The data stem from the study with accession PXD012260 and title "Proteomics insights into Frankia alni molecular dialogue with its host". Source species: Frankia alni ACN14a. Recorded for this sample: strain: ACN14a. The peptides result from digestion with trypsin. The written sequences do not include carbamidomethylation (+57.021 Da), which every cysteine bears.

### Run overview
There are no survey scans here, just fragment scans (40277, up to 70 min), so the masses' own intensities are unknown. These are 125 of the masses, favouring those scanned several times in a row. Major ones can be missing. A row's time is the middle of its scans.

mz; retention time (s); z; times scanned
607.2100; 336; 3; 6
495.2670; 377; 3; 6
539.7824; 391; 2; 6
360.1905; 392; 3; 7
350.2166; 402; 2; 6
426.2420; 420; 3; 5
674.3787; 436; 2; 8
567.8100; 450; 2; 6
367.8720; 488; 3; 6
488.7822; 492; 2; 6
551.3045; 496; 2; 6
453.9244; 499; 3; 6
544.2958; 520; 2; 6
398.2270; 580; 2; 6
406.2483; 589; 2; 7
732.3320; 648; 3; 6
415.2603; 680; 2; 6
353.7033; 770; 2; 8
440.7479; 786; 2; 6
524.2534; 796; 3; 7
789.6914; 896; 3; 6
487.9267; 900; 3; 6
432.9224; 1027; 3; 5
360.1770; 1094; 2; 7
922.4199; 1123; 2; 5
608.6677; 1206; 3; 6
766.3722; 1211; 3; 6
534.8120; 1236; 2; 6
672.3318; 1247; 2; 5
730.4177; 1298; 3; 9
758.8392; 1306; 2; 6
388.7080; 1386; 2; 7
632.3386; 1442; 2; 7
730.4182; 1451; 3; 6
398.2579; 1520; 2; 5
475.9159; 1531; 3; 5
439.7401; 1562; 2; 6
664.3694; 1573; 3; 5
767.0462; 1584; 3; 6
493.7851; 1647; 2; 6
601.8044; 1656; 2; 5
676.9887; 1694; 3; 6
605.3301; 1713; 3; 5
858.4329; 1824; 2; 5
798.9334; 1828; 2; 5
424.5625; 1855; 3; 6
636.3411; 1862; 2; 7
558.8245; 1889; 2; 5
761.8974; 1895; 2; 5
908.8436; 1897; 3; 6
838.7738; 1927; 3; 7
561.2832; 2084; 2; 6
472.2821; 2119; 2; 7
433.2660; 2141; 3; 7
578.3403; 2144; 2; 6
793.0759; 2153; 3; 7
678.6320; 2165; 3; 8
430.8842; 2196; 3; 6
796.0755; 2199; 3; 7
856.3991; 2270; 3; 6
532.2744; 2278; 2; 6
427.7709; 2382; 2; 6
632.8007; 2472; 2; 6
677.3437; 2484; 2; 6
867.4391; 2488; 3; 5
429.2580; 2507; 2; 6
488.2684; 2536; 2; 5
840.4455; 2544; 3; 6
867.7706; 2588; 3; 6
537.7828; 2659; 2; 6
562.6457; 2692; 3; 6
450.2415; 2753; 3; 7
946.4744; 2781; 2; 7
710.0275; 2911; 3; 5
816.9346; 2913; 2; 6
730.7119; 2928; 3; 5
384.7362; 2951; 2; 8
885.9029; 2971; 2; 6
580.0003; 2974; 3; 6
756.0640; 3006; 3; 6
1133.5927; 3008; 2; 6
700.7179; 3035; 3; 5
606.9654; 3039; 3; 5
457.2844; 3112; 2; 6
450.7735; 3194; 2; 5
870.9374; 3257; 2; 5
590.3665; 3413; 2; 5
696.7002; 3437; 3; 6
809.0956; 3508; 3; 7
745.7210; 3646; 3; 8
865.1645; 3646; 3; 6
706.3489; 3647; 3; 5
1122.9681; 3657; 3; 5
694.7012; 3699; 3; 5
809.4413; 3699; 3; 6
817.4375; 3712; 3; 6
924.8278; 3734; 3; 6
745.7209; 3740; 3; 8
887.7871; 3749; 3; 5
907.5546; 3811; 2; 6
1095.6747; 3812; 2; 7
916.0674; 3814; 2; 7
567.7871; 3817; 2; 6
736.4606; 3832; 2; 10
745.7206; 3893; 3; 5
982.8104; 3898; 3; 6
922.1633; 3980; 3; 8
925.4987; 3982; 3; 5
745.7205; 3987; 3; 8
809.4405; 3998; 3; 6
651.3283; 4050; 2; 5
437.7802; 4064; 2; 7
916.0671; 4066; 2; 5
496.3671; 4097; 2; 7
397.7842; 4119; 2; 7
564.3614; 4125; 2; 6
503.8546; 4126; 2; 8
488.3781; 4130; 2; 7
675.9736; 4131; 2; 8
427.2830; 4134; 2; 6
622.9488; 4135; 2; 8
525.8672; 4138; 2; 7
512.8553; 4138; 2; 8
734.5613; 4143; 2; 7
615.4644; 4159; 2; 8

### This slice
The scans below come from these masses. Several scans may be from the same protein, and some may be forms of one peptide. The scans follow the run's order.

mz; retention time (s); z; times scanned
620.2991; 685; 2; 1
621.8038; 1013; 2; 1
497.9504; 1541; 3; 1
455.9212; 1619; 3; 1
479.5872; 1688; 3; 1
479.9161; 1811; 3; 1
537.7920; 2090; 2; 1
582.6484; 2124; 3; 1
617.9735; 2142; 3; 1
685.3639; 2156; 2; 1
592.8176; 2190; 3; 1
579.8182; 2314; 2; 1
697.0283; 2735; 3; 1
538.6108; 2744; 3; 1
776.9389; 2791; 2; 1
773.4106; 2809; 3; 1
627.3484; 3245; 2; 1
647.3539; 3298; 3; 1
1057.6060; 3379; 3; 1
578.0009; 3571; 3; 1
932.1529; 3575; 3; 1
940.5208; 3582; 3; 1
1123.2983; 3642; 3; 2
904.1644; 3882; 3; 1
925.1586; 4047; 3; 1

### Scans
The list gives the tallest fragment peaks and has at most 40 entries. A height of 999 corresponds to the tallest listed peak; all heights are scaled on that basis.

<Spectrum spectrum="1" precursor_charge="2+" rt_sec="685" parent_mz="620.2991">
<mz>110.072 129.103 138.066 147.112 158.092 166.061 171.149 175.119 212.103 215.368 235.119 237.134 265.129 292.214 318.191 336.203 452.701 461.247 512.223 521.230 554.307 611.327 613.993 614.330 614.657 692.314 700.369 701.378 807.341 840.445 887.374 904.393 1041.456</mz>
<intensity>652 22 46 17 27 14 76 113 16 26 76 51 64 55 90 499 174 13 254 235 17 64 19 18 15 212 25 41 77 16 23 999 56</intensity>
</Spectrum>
What each peak is:
| m/z | ion |
|---|---|
| 175.12 | y1 +R |
| 461.25 | y5 |
| 692.31 | y7 +AC |
| 807.34 | y8 +D |
| 904.39 | y9 +P |
| 452.70 | y9++ |
| 1041.46 | y10 +H |
| 521.23 | y10++ |
| 336.20 | b3 +VVH |
| 158.09 | y1-NH3 |
| 887.37 | y9-NH3 |
| 512.22 | y10-H2O++ |
| 318.19 | b3-H2O |
| 171.15 | a2 |
| 235.12 | internal HP |
| 237.13 | internal VH |
| 110.07 | H immonium |
Top hit: VVHPDACAGSAR (99%)
Protein: Heat shock protein, hsp90-family (FRAAL0126, Q0RUD5)

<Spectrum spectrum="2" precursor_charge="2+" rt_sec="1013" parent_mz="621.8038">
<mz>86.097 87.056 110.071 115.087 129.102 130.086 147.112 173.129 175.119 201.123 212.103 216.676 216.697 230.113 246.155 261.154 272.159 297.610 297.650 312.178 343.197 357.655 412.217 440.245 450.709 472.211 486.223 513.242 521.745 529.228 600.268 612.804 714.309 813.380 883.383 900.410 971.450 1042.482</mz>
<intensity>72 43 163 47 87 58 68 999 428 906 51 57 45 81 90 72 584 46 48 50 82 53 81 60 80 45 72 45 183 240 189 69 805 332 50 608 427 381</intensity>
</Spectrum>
What each peak is:
| m/z | ion |
|---|---|
| 175.12 | y1 +R |
| 312.18 | y2 +H |
| 472.21 | y3 +C |
| 529.23 | y4 +G |
| 600.27 | y5 +A |
| 714.31 | y6 +N |
| 357.66 | y6++ |
| 813.38 | y7 +V |
| 900.41 | y8 +S |
| 450.71 | y8++ |
| 971.45 | y9 +A |
| 486.22 | y9++ |
| 1042.48 | y10 +A |
| 521.75 | y10++ |
| 201.12 | b2 +SL |
| 272.16 | b3 +A |
| 343.20 | b4 +A |
| 883.38 | y8-NH3 |
| 412.22 | b5-H2O |
| 173.13 | a2 |
| 612.80 | precursor-H2O++ |
| 212.10 | internal AAS-H2O |
| 230.11 | internal AAS |
| 86.10 | L/I immonium |
| 87.06 | N immonium |
| 110.07 | H immonium |
Top hit: SLAASVNAGCHR (99%)
Protein: MoxR-like regulatory protein (FRAAL6439, Q0RBW8)

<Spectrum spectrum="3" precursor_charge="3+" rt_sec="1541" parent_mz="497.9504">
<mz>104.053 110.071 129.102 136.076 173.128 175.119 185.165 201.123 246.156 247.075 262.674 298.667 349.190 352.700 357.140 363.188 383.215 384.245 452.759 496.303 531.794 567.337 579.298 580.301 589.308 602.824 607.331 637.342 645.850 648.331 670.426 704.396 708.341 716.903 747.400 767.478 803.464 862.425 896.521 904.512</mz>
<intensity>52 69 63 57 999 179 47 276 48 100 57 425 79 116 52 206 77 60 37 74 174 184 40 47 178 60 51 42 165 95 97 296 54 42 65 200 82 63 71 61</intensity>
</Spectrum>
What each peak is:
| m/z | ion |
|---|---|
| 175.12 | y1 +R |
| 670.43 | y6 |
| 767.48 | y7 +P |
| 384.25 | y7++ |
| 896.52 | y8 +E |
| 298.67 | b5++ |
| 363.19 | b6++ +E |
| 602.82 | b11++ |
| 579.30 | b5-NH3 |
| 708.34 | b6-NH3 |
Top hit: RRPADEPPLTALR (90%)
Protein: TetR-family transcriptional regulator (FRAAL2492, Q0RMV5)
Likely also present: TVIDGTTVHALHAR (3+, m/z 497.61): b2 201.12, y2 246.16, y3 383.22, y4 496.30, y5 567.34, y6 704.40, y7 803.46, y8 904.51

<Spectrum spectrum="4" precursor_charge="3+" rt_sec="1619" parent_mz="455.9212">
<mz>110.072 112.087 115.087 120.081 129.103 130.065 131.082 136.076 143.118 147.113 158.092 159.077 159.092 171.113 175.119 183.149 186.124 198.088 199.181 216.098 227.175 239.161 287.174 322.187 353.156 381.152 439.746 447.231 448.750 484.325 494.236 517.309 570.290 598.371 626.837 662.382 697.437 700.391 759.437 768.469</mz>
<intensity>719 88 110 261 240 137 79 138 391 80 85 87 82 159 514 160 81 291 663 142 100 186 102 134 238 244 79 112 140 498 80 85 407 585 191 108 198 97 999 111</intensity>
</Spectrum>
What each peak is:
| m/z | ion |
|---|---|
| 175.12 | y1 +R |
| 662.38 | y6 |
| 759.44 | y7 +P |
| 448.75 | y8++ +H |
| 570.29 | y11++ +GGE |
| 626.84 | y12++ +L |
| 227.18 | b2 +LL |
| 158.09 | y1-NH3 |
| 439.75 | y8-H2O++ |
| 199.18 | a2 |
| 143.12 | internal LG-CO |
| 171.11 | internal LG |
| 381.15 | internal GGEH |
| 110.07 | H immonium |
| 112.09 | R-NH3 immonium |
Top hit: LLGGEHPTTLTAR (99%)
Protein: ATP/GTP binding protein (Partial match) (FRAAL0472, Q0RTF2)
Likely also present: GSAVNPVLR (2+, m/z 456.77): b3 216.10, y4 484.33, y6 697.44, y7 768.47

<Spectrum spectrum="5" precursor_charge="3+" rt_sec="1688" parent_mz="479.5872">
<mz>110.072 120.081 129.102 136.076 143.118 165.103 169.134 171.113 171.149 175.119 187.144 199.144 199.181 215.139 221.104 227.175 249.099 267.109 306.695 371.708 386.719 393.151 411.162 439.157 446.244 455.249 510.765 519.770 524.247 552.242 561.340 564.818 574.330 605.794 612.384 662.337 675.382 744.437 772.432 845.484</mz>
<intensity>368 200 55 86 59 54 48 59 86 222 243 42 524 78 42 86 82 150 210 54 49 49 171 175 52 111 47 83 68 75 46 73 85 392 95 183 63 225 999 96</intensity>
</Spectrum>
What each peak is:
| m/z | ion |
|---|---|
| 175.12 | y1 +R |
| 561.34 | y5 |
| 675.38 | y6 +N |
| 772.43 | y7 +P |
| 386.72 | y7++ |
| 455.25 | y8++ +H |
| 519.77 | y9++ +E |
| 605.79 | y11++ +GD |
| 662.34 | y12++ +L |
| 227.18 | b2 +LL |
| 165.10 | y3-H2O++ |
| 446.24 | y8-H2O++ |
| 510.77 | y9-H2O++ |
| 199.18 | a2 |
| 143.12 | internal LG-CO |
| 171.11 | internal LG |
| 187.14 | internal TL-CO |
| 215.14 | internal TL |
| 249.10 | internal EH-H2O |
| 267.11 | internal EH |
| 439.16 | internal GDEH |
| 110.07 | H immonium |
Top hit: LLGDEHPNTLTAR (99%)
Protein: ATP/GTP binding protein (Partial match) (FRAAL0472, Q0RTF2)

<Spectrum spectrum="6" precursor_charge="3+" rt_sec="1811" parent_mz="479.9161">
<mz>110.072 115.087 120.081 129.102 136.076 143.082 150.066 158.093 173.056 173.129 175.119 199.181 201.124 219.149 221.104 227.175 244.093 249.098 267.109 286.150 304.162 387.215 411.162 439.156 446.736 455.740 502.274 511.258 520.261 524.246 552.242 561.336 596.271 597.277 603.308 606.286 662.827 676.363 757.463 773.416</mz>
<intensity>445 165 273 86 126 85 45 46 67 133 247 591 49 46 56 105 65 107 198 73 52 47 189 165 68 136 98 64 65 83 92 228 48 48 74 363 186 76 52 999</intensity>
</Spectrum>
What each peak is:
| m/z | ion |
|---|---|
| 175.12 | y1 +R |
| 561.34 | y5 |
| 676.36 | y6 +D |
| 773.42 | y7 +P |
| 387.22 | y7++ |
| 455.74 | y8++ +H |
| 520.26 | y9++ +E |
| 606.29 | y11++ +GD |
| 662.83 | y12++ +L |
| 227.18 | b2 +LL |
| 158.09 | y1-NH3 |
| 446.74 | y8-H2O++ |
| 511.26 | y9-H2O++ |
| 597.28 | y11-H2O++ |
| 199.18 | a2 |
| 173.06 | internal GD |
| 249.10 | internal EH-H2O |
| 267.11 | internal EH |
| 439.16 | internal GDEH |
| 110.07 | H immonium |
Top hit: LLGDEHPDTLTAR (99%)
Protein: ATP/GTP binding protein (Partial match) (FRAAL0472, Q0RTF2)

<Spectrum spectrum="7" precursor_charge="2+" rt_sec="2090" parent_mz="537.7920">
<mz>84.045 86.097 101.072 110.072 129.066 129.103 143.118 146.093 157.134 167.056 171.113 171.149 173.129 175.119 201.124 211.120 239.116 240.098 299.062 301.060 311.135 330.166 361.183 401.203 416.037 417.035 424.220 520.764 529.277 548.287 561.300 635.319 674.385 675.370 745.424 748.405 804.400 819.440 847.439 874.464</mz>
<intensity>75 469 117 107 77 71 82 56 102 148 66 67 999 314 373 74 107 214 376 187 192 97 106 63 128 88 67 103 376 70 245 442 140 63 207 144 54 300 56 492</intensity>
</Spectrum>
What each peak is:
| m/z | ion |
|---|---|
| 175.12 | y1 +R |
| 361.18 | y3 +GE |
| 561.30 | y5 +SL |
| 674.39 | y6 +I |
| 745.42 | y7 +A |
| 874.46 | y8 +E |
| 201.12 | b2 +TV |
| 330.17 | b3 +E |
| 401.20 | b4 +A |
| 173.13 | a2 |
| 529.28 | precursor-NH3++ |
| 143.12 | internal LG-CO |
| 171.11 | internal LG |
| 84.05 | E-H2O immonium |
| 86.10 | L/I immonium |
Top hit: TVEAISLGER (99%)
Protein: ATP/GTP binding protein (Partial match) (FRAAL0472, Q0RTF2)
Likely also present: QQAISMLER (2+, m/z 538.28): y4 548.29, y5 635.32, y6 748.41, y7 819.44

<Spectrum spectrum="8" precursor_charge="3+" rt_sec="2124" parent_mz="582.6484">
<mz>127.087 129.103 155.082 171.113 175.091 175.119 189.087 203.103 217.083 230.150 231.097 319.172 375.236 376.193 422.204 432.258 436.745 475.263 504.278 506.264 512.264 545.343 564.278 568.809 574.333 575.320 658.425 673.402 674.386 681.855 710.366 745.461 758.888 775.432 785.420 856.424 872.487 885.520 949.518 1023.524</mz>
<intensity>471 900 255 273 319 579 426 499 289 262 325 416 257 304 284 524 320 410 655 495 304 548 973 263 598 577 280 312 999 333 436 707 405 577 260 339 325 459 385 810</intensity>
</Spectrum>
What each peak is:
| m/z | ion |
|---|---|
| 175.12 | y1 +R |
| 375.24 | y3 +TV |
| 504.28 | y4 +E |
| 674.39 | y6 +GI |
| 775.43 | y7 +T |
| 872.49 | y8 +P |
| 436.75 | y8++ |
| 758.89 | y14++ |
| 506.26 | y14+++ |
| 230.15 | b2 +TK |
Top hit: TKLESIDSPTGIETVR (90%)
Protein: Two-component system response regulator (FRAAL6359, Q0RC46)

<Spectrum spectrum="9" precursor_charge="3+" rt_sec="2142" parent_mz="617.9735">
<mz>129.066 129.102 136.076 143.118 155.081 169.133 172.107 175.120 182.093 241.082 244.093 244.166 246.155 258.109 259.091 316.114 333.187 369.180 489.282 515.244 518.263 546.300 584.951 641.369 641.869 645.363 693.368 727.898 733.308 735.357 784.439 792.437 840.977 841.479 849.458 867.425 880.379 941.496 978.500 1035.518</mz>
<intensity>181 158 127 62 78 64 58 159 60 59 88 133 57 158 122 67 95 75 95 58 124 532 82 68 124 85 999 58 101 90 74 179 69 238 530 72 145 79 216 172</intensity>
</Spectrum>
What each peak is:
| m/z | ion |
|---|---|
| 244.17 | y2 +PK |
| 735.36 | y11++ |
| 584.95 | y13+++ +PW |
| 129.10 | y1-H2O |
| 169.13 | a2 |
| 136.08 | Y immonium |
Top hit: VPWHDLYYKENYPK (60%)
Protein: Secreted FAD-linked oxidase (FRAAL4636, Q0RGV8), if the peptide is right

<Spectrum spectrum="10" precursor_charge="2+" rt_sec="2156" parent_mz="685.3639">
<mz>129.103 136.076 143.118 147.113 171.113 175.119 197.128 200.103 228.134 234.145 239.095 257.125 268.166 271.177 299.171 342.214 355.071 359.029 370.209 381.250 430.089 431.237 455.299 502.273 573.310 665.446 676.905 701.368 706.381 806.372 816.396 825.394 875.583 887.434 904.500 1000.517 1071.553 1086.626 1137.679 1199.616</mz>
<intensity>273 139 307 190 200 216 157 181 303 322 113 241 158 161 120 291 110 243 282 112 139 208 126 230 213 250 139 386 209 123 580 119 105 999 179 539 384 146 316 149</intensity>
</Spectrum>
What each peak is:
| m/z | ion |
|---|---|
| 175.12 | y1 +R |
| 431.24 | y5 |
| 502.27 | y6 +A |
| 573.31 | y7 +A |
| 701.37 | y8 +Q |
| 816.40 | y9 +D |
| 887.43 | y10 +A |
| 1000.52 | y11 +L |
| 1071.55 | y12 +A |
| 1199.62 | y14 +GA |
| 171.11 | b2 +GI |
| 228.13 | b3 +G |
| 299.17 | b4 +A |
| 370.21 | b5 +A |
| 143.12 | a2 |
| 271.18 | a4 |
| 342.21 | a5 |
| 200.10 | internal QA |
| 257.13 | internal AGAG |
Top hit: GIGAALADQAAGAGAR (99%)
Protein: Oxidoreductase (FRAAL2915, Q0RLP5)
Likely also present: KRPALVPLFDSK (2+, m/z 685.91): y1 147.11, y2 234.15, b6 665.45, y6 706.38, b8 875.58, y10 1086.63, b10 1137.68

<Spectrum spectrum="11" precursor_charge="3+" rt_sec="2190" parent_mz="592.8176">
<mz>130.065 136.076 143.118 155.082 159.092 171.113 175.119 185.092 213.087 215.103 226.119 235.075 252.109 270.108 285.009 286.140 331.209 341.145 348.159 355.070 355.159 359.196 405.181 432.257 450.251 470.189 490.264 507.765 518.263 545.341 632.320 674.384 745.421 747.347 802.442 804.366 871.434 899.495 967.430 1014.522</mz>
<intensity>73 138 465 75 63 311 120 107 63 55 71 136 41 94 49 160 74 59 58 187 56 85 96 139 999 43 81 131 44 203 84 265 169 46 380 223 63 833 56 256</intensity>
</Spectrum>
What each peak is: none
Top hit: unknown
Some peaks fit a peptide that may have been co-isolated: AVDPGAELTGVR (2+, m/z 592.82): b2 171.11, y1 175.12, b3 286.14, y3 331.21, y4 432.26, y5 545.34, y6 674.38, y7 745.42, y8 802.44, y9 899.50, y10 1014.52

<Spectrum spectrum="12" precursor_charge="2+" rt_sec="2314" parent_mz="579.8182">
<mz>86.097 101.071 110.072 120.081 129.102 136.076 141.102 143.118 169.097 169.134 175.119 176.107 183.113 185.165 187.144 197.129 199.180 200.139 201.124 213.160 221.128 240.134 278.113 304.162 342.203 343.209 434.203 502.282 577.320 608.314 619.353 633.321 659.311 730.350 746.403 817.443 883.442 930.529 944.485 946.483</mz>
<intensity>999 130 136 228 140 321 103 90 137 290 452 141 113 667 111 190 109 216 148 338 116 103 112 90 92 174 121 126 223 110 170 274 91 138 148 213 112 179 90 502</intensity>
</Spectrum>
What each peak is:
| m/z | ion |
|---|---|
| 175.12 | y1 +R |
| 304.16 | y2 +E |
| 633.32 | y5 +SIE |
| 746.40 | y6 +I |
| 817.44 | y7 +A |
| 946.48 | y8 +E |
| 213.16 | b2 +IV |
| 342.20 | b3 +E |
| 185.17 | a2 |
| 183.11 | internal IS-H2O |
| 201.12 | internal IS |
| 86.10 | L/I immonium |
Top hit: IVEAISIEER (90%)
Protein: ATP/GTP binding protein (Partial match) (FRAAL0472, Q0RTF2)

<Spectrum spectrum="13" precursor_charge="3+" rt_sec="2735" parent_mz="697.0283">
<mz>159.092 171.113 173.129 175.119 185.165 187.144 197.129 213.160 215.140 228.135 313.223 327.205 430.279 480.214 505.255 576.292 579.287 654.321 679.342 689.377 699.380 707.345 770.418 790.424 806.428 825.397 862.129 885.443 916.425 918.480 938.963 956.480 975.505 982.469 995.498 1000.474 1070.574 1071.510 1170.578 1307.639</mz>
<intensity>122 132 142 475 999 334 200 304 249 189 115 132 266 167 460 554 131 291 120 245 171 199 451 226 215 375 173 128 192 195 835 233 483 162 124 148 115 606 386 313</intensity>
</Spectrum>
What each peak is:
| m/z | ion |
|---|---|
| 175.12 | y1 +R |
| 430.28 | y4 +ALA |
| 699.38 | y7 +GPD |
| 770.42 | y8 +A |
| 885.44 | y9 +D |
| 956.48 | y10 +A |
| 1071.51 | y11 +D |
| 1170.58 | y12 +V |
| 1307.64 | y13 +H |
| 654.32 | y13++ |
| 825.40 | y17++ |
| 938.96 | y20++ +GGI |
| 995.50 | y21++ +L |
| 213.16 | b2 +VL |
| 327.21 | b4 +GG |
| 185.17 | a2 |
| 171.11 | internal LG |
| 228.14 | internal LGG |
Top hit: VLGGIGGEVHVDADAGPDALAR (99%)
Protein: Heat shock protein, hsp90-family (FRAAL0126, Q0RUD5)
Likely also present: LKAEDGGPMTIGGATLAGAAMR (3+, m/z 696.69): b3 313.22, y5 505.26, y6 576.29, y7 689.38, y8 790.42, y10 918.48, y11 975.51, b10 1000.47

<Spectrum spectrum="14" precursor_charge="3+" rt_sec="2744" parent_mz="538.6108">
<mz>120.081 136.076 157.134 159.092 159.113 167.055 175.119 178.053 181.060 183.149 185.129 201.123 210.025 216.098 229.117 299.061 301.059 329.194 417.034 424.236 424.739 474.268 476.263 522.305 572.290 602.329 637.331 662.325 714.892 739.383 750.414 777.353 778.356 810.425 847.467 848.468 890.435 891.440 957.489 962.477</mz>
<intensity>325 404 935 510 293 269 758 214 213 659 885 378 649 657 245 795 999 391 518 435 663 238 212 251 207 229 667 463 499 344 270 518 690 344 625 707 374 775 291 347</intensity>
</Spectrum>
What each peak is:
| m/z | ion |
|---|---|
| 175.12 | y1 +R |
| 474.27 | y4 +AVE |
| 602.33 | y5 +Q |
| 739.38 | y6 +H |
| 810.43 | y7 +A |
| 957.49 | y8 +F |
| 572.29 | y9++ +W |
| 216.10 | b2 +SQ |
| 120.08 | F immonium |
| 159.09 | W immonium |
Top hit: SQLAAWFAHQAVER (99%)
Protein: ATP/GTP binding protein (Partial match) (FRAAL0472, Q0RTF2)
Likely also present: LALDGEFGPR (2+, m/z 537.78): b2 185.13, y3 329.19, y4 476.26, y6 662.33, y7 777.35, y8 890.44

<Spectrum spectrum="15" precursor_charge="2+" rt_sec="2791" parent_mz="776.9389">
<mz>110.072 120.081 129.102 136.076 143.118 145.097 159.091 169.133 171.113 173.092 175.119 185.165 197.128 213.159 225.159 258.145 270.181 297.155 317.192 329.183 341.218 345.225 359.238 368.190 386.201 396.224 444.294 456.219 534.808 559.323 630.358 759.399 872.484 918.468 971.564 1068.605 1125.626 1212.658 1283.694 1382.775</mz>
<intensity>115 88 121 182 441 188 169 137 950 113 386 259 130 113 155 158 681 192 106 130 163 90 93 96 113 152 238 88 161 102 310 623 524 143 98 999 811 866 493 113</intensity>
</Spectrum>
What each peak is:
| m/z | ion |
|---|---|
| 175.12 | y1 +R |
| 345.23 | y3 +VA |
| 444.29 | y4 +V |
| 559.32 | y5 +D |
| 630.36 | y6 +A |
| 759.40 | y7 +E |
| 872.48 | y8 +L |
| 1068.61 | y10 +PV |
| 534.81 | y10++ |
| 1125.63 | y11 +G |
| 1212.66 | y12 +S |
| 1283.69 | y13 +A |
| 1382.78 | y14 +V |
| 171.11 | b2 +AV |
| 270.18 | b3 +V |
| 341.22 | b4 +A |
| 143.12 | a2 |
| 169.13 | internal PV-CO |
| 185.17 | internal VL-CO |
| 197.13 | internal PV |
| 213.16 | internal VL |
| 258.15 | internal VAS |
Top hit: AVVASGPVLEADVVAR (99%)
Protein: Oxidoreductase (FRAAL2915, Q0RLP5)

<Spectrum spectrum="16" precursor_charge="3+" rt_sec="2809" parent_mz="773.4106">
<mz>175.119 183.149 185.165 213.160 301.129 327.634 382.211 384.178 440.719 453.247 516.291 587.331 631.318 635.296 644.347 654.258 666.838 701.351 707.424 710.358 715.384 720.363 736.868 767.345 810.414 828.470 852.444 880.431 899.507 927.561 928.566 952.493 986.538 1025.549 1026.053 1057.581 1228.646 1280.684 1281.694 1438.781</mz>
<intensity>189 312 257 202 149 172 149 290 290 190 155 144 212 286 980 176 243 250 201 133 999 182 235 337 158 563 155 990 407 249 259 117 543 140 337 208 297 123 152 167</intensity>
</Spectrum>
What each peak is:
| m/z | ion |
|---|---|
| 175.12 | y1 +R |
| 516.29 | y4 +VQN |
| 587.33 | y5 +A |
| 644.35 | y6 +G |
| 715.38 | y7 +A |
| 828.47 | y8 +L |
| 899.51 | y9 +A |
| 986.54 | y10 +S |
| 1057.58 | y11 +A |
| 1228.65 | y13 +GN |
| 1438.78 | y15 +PI |
| 301.13 | b2 +HY |
| 654.26 | b5 +TDH |
| 327.63 | b5++ |
| 767.35 | b6 +L |
| 384.18 | b6++ |
| 880.43 | b7 +L |
| 440.72 | b7++ |
| 631.32 | b11++ |
| 666.84 | b12++ +A |
| 710.36 | b13++ +S |
| 701.35 | b13-H2O++ |
| 736.87 | b14-H2O++ |
| 382.21 | internal PIGN |
| 453.25 | internal PIGNA |
Top hit: HYTDHLLPIGNASALAGAVQNR (90%)
Protein: TetR-family transcriptional regulator (FRAAL2492, Q0RMV5)

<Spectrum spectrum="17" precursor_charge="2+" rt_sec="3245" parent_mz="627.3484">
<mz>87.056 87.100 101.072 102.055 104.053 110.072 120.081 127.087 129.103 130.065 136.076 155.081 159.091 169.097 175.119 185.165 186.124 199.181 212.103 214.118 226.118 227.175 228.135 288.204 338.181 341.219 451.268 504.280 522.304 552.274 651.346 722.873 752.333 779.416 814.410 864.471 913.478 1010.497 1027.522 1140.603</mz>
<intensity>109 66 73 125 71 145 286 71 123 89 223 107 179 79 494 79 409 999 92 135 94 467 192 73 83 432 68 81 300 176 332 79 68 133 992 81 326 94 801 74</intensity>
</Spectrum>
What each peak is:
| m/z | ion |
|---|---|
| 175.12 | y1 +R |
| 338.18 | y2 +Y |
| 451.27 | y3 +L |
| 522.30 | y4 +A |
| 651.35 | y5 +E |
| 814.41 | y6 +Y |
| 913.48 | y7 +V |
| 1027.52 | y8 +N |
| 1140.60 | y9 +L |
| 227.18 | b2 +LL |
| 341.22 | b3 +N |
| 1010.50 | y8-NH3 |
| 199.18 | a2 |
| 186.12 | internal NV-CO |
| 214.12 | internal NV |
| 228.14 | internal LN |
| 87.06 | N immonium |
| 102.06 | E immonium |
| 136.08 | Y immonium |
Top hit: LLNVYEALYR (99%)
Protein: Secreted FAD-linked oxidase (FRAAL4636, Q0RGV8)

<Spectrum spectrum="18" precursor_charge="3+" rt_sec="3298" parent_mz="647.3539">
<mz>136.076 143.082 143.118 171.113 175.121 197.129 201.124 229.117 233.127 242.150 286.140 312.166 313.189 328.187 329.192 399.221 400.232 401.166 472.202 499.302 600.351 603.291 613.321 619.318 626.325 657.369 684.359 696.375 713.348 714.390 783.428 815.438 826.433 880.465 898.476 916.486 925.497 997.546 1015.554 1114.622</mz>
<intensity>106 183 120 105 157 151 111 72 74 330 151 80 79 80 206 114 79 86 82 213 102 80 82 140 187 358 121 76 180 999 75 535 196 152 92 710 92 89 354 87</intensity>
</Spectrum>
What each peak is:
| m/z | ion |
|---|---|
| 175.12 | y1 +R |
| 329.19 | y3 +GP |
| 499.30 | y5 +GL |
| 600.35 | y6 +T |
| 657.37 | y7 +G |
| 714.39 | y8 +G |
| 815.44 | y9 +T |
| 916.49 | y10 +T |
| 1015.55 | y11 +V |
| 1114.62 | y12 +V |
| 143.08 | b2 +AA |
| 242.15 | b3 +V |
| 313.19 | b4 +A |
| 713.35 | b8 |
| 826.43 | b9 +L |
| 925.50 | b10 +V |
| 312.17 | y3-NH3 |
| 696.38 | y8-H2O |
| 399.22 | y9-H2O++ |
| 898.48 | y10-H2O |
| 997.55 | y11-H2O |
| 143.12 | internal AV-CO |
| 171.11 | internal AV |
| 201.12 | internal VT |
| 229.12 | internal ID |
| 286.14 | internal VAD |
| 328.19 | internal DLV |
| 401.17 | internal DGID |
Top hit: AAVADGIDLVVTTGGTGLGPR (99%)
Protein: Molybdenum cofactor biosynthesis protein (moaB, Q0RC13)

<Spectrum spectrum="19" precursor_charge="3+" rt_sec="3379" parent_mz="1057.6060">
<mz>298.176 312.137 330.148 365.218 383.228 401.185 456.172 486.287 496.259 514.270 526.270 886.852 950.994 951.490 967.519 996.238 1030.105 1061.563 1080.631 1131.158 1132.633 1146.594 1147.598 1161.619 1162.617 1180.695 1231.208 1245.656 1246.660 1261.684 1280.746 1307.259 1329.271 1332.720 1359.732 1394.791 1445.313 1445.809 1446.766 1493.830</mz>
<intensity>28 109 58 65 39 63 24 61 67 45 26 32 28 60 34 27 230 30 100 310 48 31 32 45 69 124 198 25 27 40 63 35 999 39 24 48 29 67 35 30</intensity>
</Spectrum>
What each peak is:
| m/z | ion |
|---|---|
| 1030.11 | y21++ |
| 1080.63 | y22++ +T |
| 1131.16 | y23++ +T |
| 1180.70 | y24++ +V |
| 1231.21 | y25++ +T |
| 1280.75 | y26++ +V |
| 1329.27 | y27++ +P |
| 1394.79 | y28++ +M |
| 1445.31 | y29++ +T |
| 1493.83 | y30++ +P |
| 383.23 | b4 |
| 514.27 | b5 +M |
| 365.22 | b4-H2O |
| 496.26 | b5-H2O |
| 298.18 | internal PVT |
| 312.14 | internal PTM-H2O |
| 330.15 | internal PTM |
| 526.27 | internal PTMPV |
| 1445.81 | y29++ isotope |
Top hit: ALPTMPVTVTTPLATTAGVRPAAEAVVAPVLR (90%)
Protein: Uracil phosphoribosyltransferase (upp, Q0RRF9)

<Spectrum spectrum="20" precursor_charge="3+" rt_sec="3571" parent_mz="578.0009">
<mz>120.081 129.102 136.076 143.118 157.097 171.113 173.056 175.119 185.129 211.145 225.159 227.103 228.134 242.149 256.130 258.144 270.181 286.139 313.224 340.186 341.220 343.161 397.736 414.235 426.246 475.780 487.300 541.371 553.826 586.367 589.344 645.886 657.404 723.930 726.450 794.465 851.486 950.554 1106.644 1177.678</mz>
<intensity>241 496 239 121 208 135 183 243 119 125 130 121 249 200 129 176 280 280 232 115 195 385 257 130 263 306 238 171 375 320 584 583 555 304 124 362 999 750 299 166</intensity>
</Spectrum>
What each peak is:
| m/z | ion |
|---|---|
| 175.12 | y1 +R |
| 487.30 | y4 +AQL |
| 586.37 | y5 +V |
| 657.40 | y6 +A |
| 794.47 | y7 +H |
| 397.74 | y7++ |
| 851.49 | y8 +G |
| 426.25 | y8++ |
| 950.55 | y9 +V |
| 475.78 | y9++ |
| 1106.64 | y11 +GV |
| 553.83 | y11++ |
| 1177.68 | y12 +A |
| 589.34 | y12++ |
| 645.89 | y13++ +L |
| 723.93 | y15++ +GV |
| 173.06 | b2 +DG |
| 286.14 | b3 +L |
| 343.16 | b4 +G |
| 258.14 | a3 |
| 129.10 | internal GV-CO |
| 143.12 | internal GL-CO |
| 157.10 | internal GV |
| 171.11 | internal GL |
| 185.13 | internal LA |
| 228.13 | internal GLG |
| 242.15 | internal QL |
| 270.18 | internal LGV |
| 341.22 | internal GVLA |
Top hit: DGLGVLAGVVGHAVAQLR (99%)
Protein: Molybdenum cofactor biosynthesis protein (moaB, Q0RC13)

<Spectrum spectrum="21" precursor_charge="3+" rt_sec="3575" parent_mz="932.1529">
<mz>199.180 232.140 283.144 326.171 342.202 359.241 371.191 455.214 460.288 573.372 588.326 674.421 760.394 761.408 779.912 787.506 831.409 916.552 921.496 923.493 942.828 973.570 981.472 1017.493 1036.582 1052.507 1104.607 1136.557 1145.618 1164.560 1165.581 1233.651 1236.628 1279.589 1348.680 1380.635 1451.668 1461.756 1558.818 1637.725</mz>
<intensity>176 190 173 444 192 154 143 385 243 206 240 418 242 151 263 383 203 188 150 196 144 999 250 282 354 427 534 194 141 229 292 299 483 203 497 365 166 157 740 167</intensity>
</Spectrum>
What each peak is:
| m/z | ion |
|---|---|
| 359.24 | y3 +ALR |
| 460.29 | y4 +T |
| 573.37 | y5 +L |
| 674.42 | y6 +T |
| 787.51 | y7 +L |
| 916.55 | y8 +E |
| 973.57 | y9 +G |
| 1104.61 | y10 +M |
| 1233.65 | y11 +E |
| 1348.68 | y12 +D |
| 1461.76 | y13 +L |
| 1558.82 | y14 +P |
| 779.91 | y14++ |
| 981.47 | b8 |
| 1052.51 | b9 +A |
| 1165.58 | b10 +L |
| 1236.63 | b11 +A |
| 283.14 | a2 |
| 326.17 | internal PLD |
| 455.21 | internal PLDE |
Top hit: YFANKEEVALAPLDEMGELTLTALR (99%)
Protein: TetR-family transcriptional regulator (FRAAL2492, Q0RMV5)
Likely also present: ILDAATDFWQDGWIGR (2+, m/z 932.45): y2 232.14, b3 342.20, y5 588.33, y7 831.41, y8 1017.49, y9 1164.56, y10 1279.59, y11 1380.64, y12 1451.67

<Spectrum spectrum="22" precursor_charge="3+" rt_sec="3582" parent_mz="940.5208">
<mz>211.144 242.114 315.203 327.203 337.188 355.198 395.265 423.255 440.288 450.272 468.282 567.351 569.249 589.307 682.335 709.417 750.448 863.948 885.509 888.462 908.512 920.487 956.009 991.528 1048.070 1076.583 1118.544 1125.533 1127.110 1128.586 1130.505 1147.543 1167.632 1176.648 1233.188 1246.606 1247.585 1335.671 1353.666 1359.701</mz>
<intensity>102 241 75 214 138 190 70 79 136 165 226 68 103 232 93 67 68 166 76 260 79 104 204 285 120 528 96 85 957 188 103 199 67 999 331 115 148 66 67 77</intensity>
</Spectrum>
What each peak is:
| m/z | ion |
|---|---|
| 589.31 | y4 |
| 863.95 | y16++ |
| 920.49 | y17++ +L |
| 956.01 | y18++ +A |
| 991.53 | y19++ +A |
| 1048.07 | y20++ +L |
| 1076.58 | y21++ +G |
| 1127.11 | y22++ +T |
| 1176.65 | y23++ +V |
| 1233.19 | y24++ +L |
| 242.11 | b3 +SGP |
| 355.20 | b4 +L |
| 468.28 | b5 +L |
| 567.35 | b6 +V |
| 1335.67 | y12-NH3 |
| 1167.63 | y23-H2O++ |
| 337.19 | b4-H2O |
| 450.27 | b5-H2O |
| 327.20 | a4 |
| 440.29 | a5 |
| 211.14 | internal PL |
Top hit: SGPLLVTGLAALGFAVGPAQVVPDERER (90%)
Protein: Molybdenum cofactor biosynthesis protein (moaB, Q0RC13)

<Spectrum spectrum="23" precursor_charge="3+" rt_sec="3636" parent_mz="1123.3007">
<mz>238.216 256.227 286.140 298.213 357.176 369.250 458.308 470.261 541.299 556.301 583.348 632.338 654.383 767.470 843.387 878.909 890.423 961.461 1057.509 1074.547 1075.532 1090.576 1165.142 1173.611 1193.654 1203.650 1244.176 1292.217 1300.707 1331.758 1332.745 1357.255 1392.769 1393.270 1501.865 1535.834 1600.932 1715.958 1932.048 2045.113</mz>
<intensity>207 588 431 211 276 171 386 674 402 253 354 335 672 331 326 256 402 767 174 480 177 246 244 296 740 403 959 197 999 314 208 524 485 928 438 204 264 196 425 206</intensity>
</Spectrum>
What each peak is: none
Top hit: unknown
Some peaks fit a peptide that may have been co-isolated: AILGDIAILTGGQVISEDVGLKLESTSLDLLGR (3+, m/z 1122.97): b3 298.21, y4 458.31, b5 470.26, b6 583.35, b7 654.38, b8 767.47, y10 1090.58, y12 1331.76, y14 1501.87, y15 1600.93, y16 1715.96, y19 2045.11

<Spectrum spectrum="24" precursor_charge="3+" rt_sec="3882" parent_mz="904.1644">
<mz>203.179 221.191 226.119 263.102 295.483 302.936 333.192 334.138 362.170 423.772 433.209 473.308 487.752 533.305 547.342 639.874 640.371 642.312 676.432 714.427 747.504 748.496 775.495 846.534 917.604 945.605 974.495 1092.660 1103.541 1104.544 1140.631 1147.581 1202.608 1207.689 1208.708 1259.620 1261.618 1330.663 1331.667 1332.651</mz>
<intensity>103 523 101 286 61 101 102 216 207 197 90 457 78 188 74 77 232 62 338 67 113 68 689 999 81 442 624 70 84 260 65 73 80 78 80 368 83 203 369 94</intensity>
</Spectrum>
What each peak is: none
Top hit: no confident match

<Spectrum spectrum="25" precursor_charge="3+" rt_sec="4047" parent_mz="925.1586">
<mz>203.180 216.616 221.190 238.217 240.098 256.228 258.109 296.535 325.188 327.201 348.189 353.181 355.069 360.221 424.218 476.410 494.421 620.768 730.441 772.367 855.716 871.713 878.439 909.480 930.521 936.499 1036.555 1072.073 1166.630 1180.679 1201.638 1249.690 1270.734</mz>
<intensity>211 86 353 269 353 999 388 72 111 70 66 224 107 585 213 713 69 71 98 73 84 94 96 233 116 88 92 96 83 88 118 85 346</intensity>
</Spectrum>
What each peak is: none
Top hit: unknown

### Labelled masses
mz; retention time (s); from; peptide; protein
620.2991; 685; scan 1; VVHPDACAGSAR; Heat shock protein, hsp90-family (Q0RUD5)
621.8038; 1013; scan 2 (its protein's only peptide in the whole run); SLAASVNAGCHR; MoxR-like regulatory protein (Q0RBW8) (rests on one peptide)
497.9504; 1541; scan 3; RRPADEPPLTALR; TetR-family transcriptional regulator (Q0RMV5)
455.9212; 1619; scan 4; LLGGEHPTTLTAR; ATP/GTP binding protein (Partial match) (Q0RTF2)
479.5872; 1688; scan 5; LLGDEHPNTLTAR; ATP/GTP binding protein (Partial match) (Q0RTF2)
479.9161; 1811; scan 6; LLGDEHPDTLTAR; ATP/GTP binding protein (Partial match) (Q0RTF2)
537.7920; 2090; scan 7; TVEAISLGER; ATP/GTP binding protein (Partial match) (Q0RTF2)
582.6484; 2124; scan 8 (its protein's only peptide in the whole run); TKLESIDSPTGIETVR; Two-component system response regulator (Q0RC46) (rests on one peptide)
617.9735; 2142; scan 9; VPWHDLYYKENYPK (uncertain); Secreted FAD-linked oxidase (Q0RGV8), if the peptide is right
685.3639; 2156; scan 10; GIGAALADQAAGAGAR; Oxidoreductase (Q0RLP5)
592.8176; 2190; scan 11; unknown; -
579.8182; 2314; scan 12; IVEAISIEER; ATP/GTP binding protein (Partial match) (Q0RTF2)
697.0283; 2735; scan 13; VLGGIGGEVHVDADAGPDALAR; Heat shock protein, hsp90-family (Q0RUD5)
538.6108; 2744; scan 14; SQLAAWFAHQAVER; ATP/GTP binding protein (Partial match) (Q0RTF2)
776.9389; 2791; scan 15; AVVASGPVLEADVVAR; Oxidoreductase (Q0RLP5)
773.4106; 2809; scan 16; HYTDHLLPIGNASALAGAVQNR; TetR-family transcriptional regulator (Q0RMV5)
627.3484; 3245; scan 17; LLNVYEALYR; Secreted FAD-linked oxidase (Q0RGV8)
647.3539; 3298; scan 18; AAVADGIDLVVTTGGTGLGPR; moaB
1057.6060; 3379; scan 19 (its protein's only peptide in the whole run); ALPTMPVTVTTPLATTAGVRPAAEAVVAPVLR; upp (rests on one peptide)
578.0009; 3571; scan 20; DGLGVLAGVVGHAVAQLR; moaB
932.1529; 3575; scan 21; YFANKEEVALAPLDEMGELTLTALR; TetR-family transcriptional regulator (Q0RMV5)
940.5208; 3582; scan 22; SGPLLVTGLAALGFAVGPAQVVPDERER; moaB
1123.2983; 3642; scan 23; unknown; -
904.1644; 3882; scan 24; unknown; -
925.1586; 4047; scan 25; unknown; -

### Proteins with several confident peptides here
- Scans 1 and 13: 2 peptides of Heat shock protein, hsp90-family (FRAAL0126, Q0RUD5). These scans cover residues 688-699 and 1169-1190 of its 1227 residues.
- Scans 3, 16 and 21: 3 peptides of TetR-family transcriptional regulator (FRAAL2492, Q0RMV5). These scans cover residues 60-97 and 116-137 of its 217 residues.
- Scans 4, 5, 6, 7, 12 and 14: 6 peptides of ATP/GTP binding protein (Partial match) (FRAAL0472, Q0RTF2). These scans cover residues 119-132, 543-552, 627-636, 686-698, 728-740 and 812-824 of its 1212 residues.
- Scans 10 and 15: 2 peptides of Oxidoreductase (FRAAL2915, Q0RLP5). These scans cover residues 16-31 and 205-220 of its 266 residues.
- Scans 18, 20 and 22: 3 peptides of Molybdenum cofactor biosynthesis protein (moaB, Q0RC13). These scans cover residues 14-41, 48-68 and 128-145 of its 171 residues.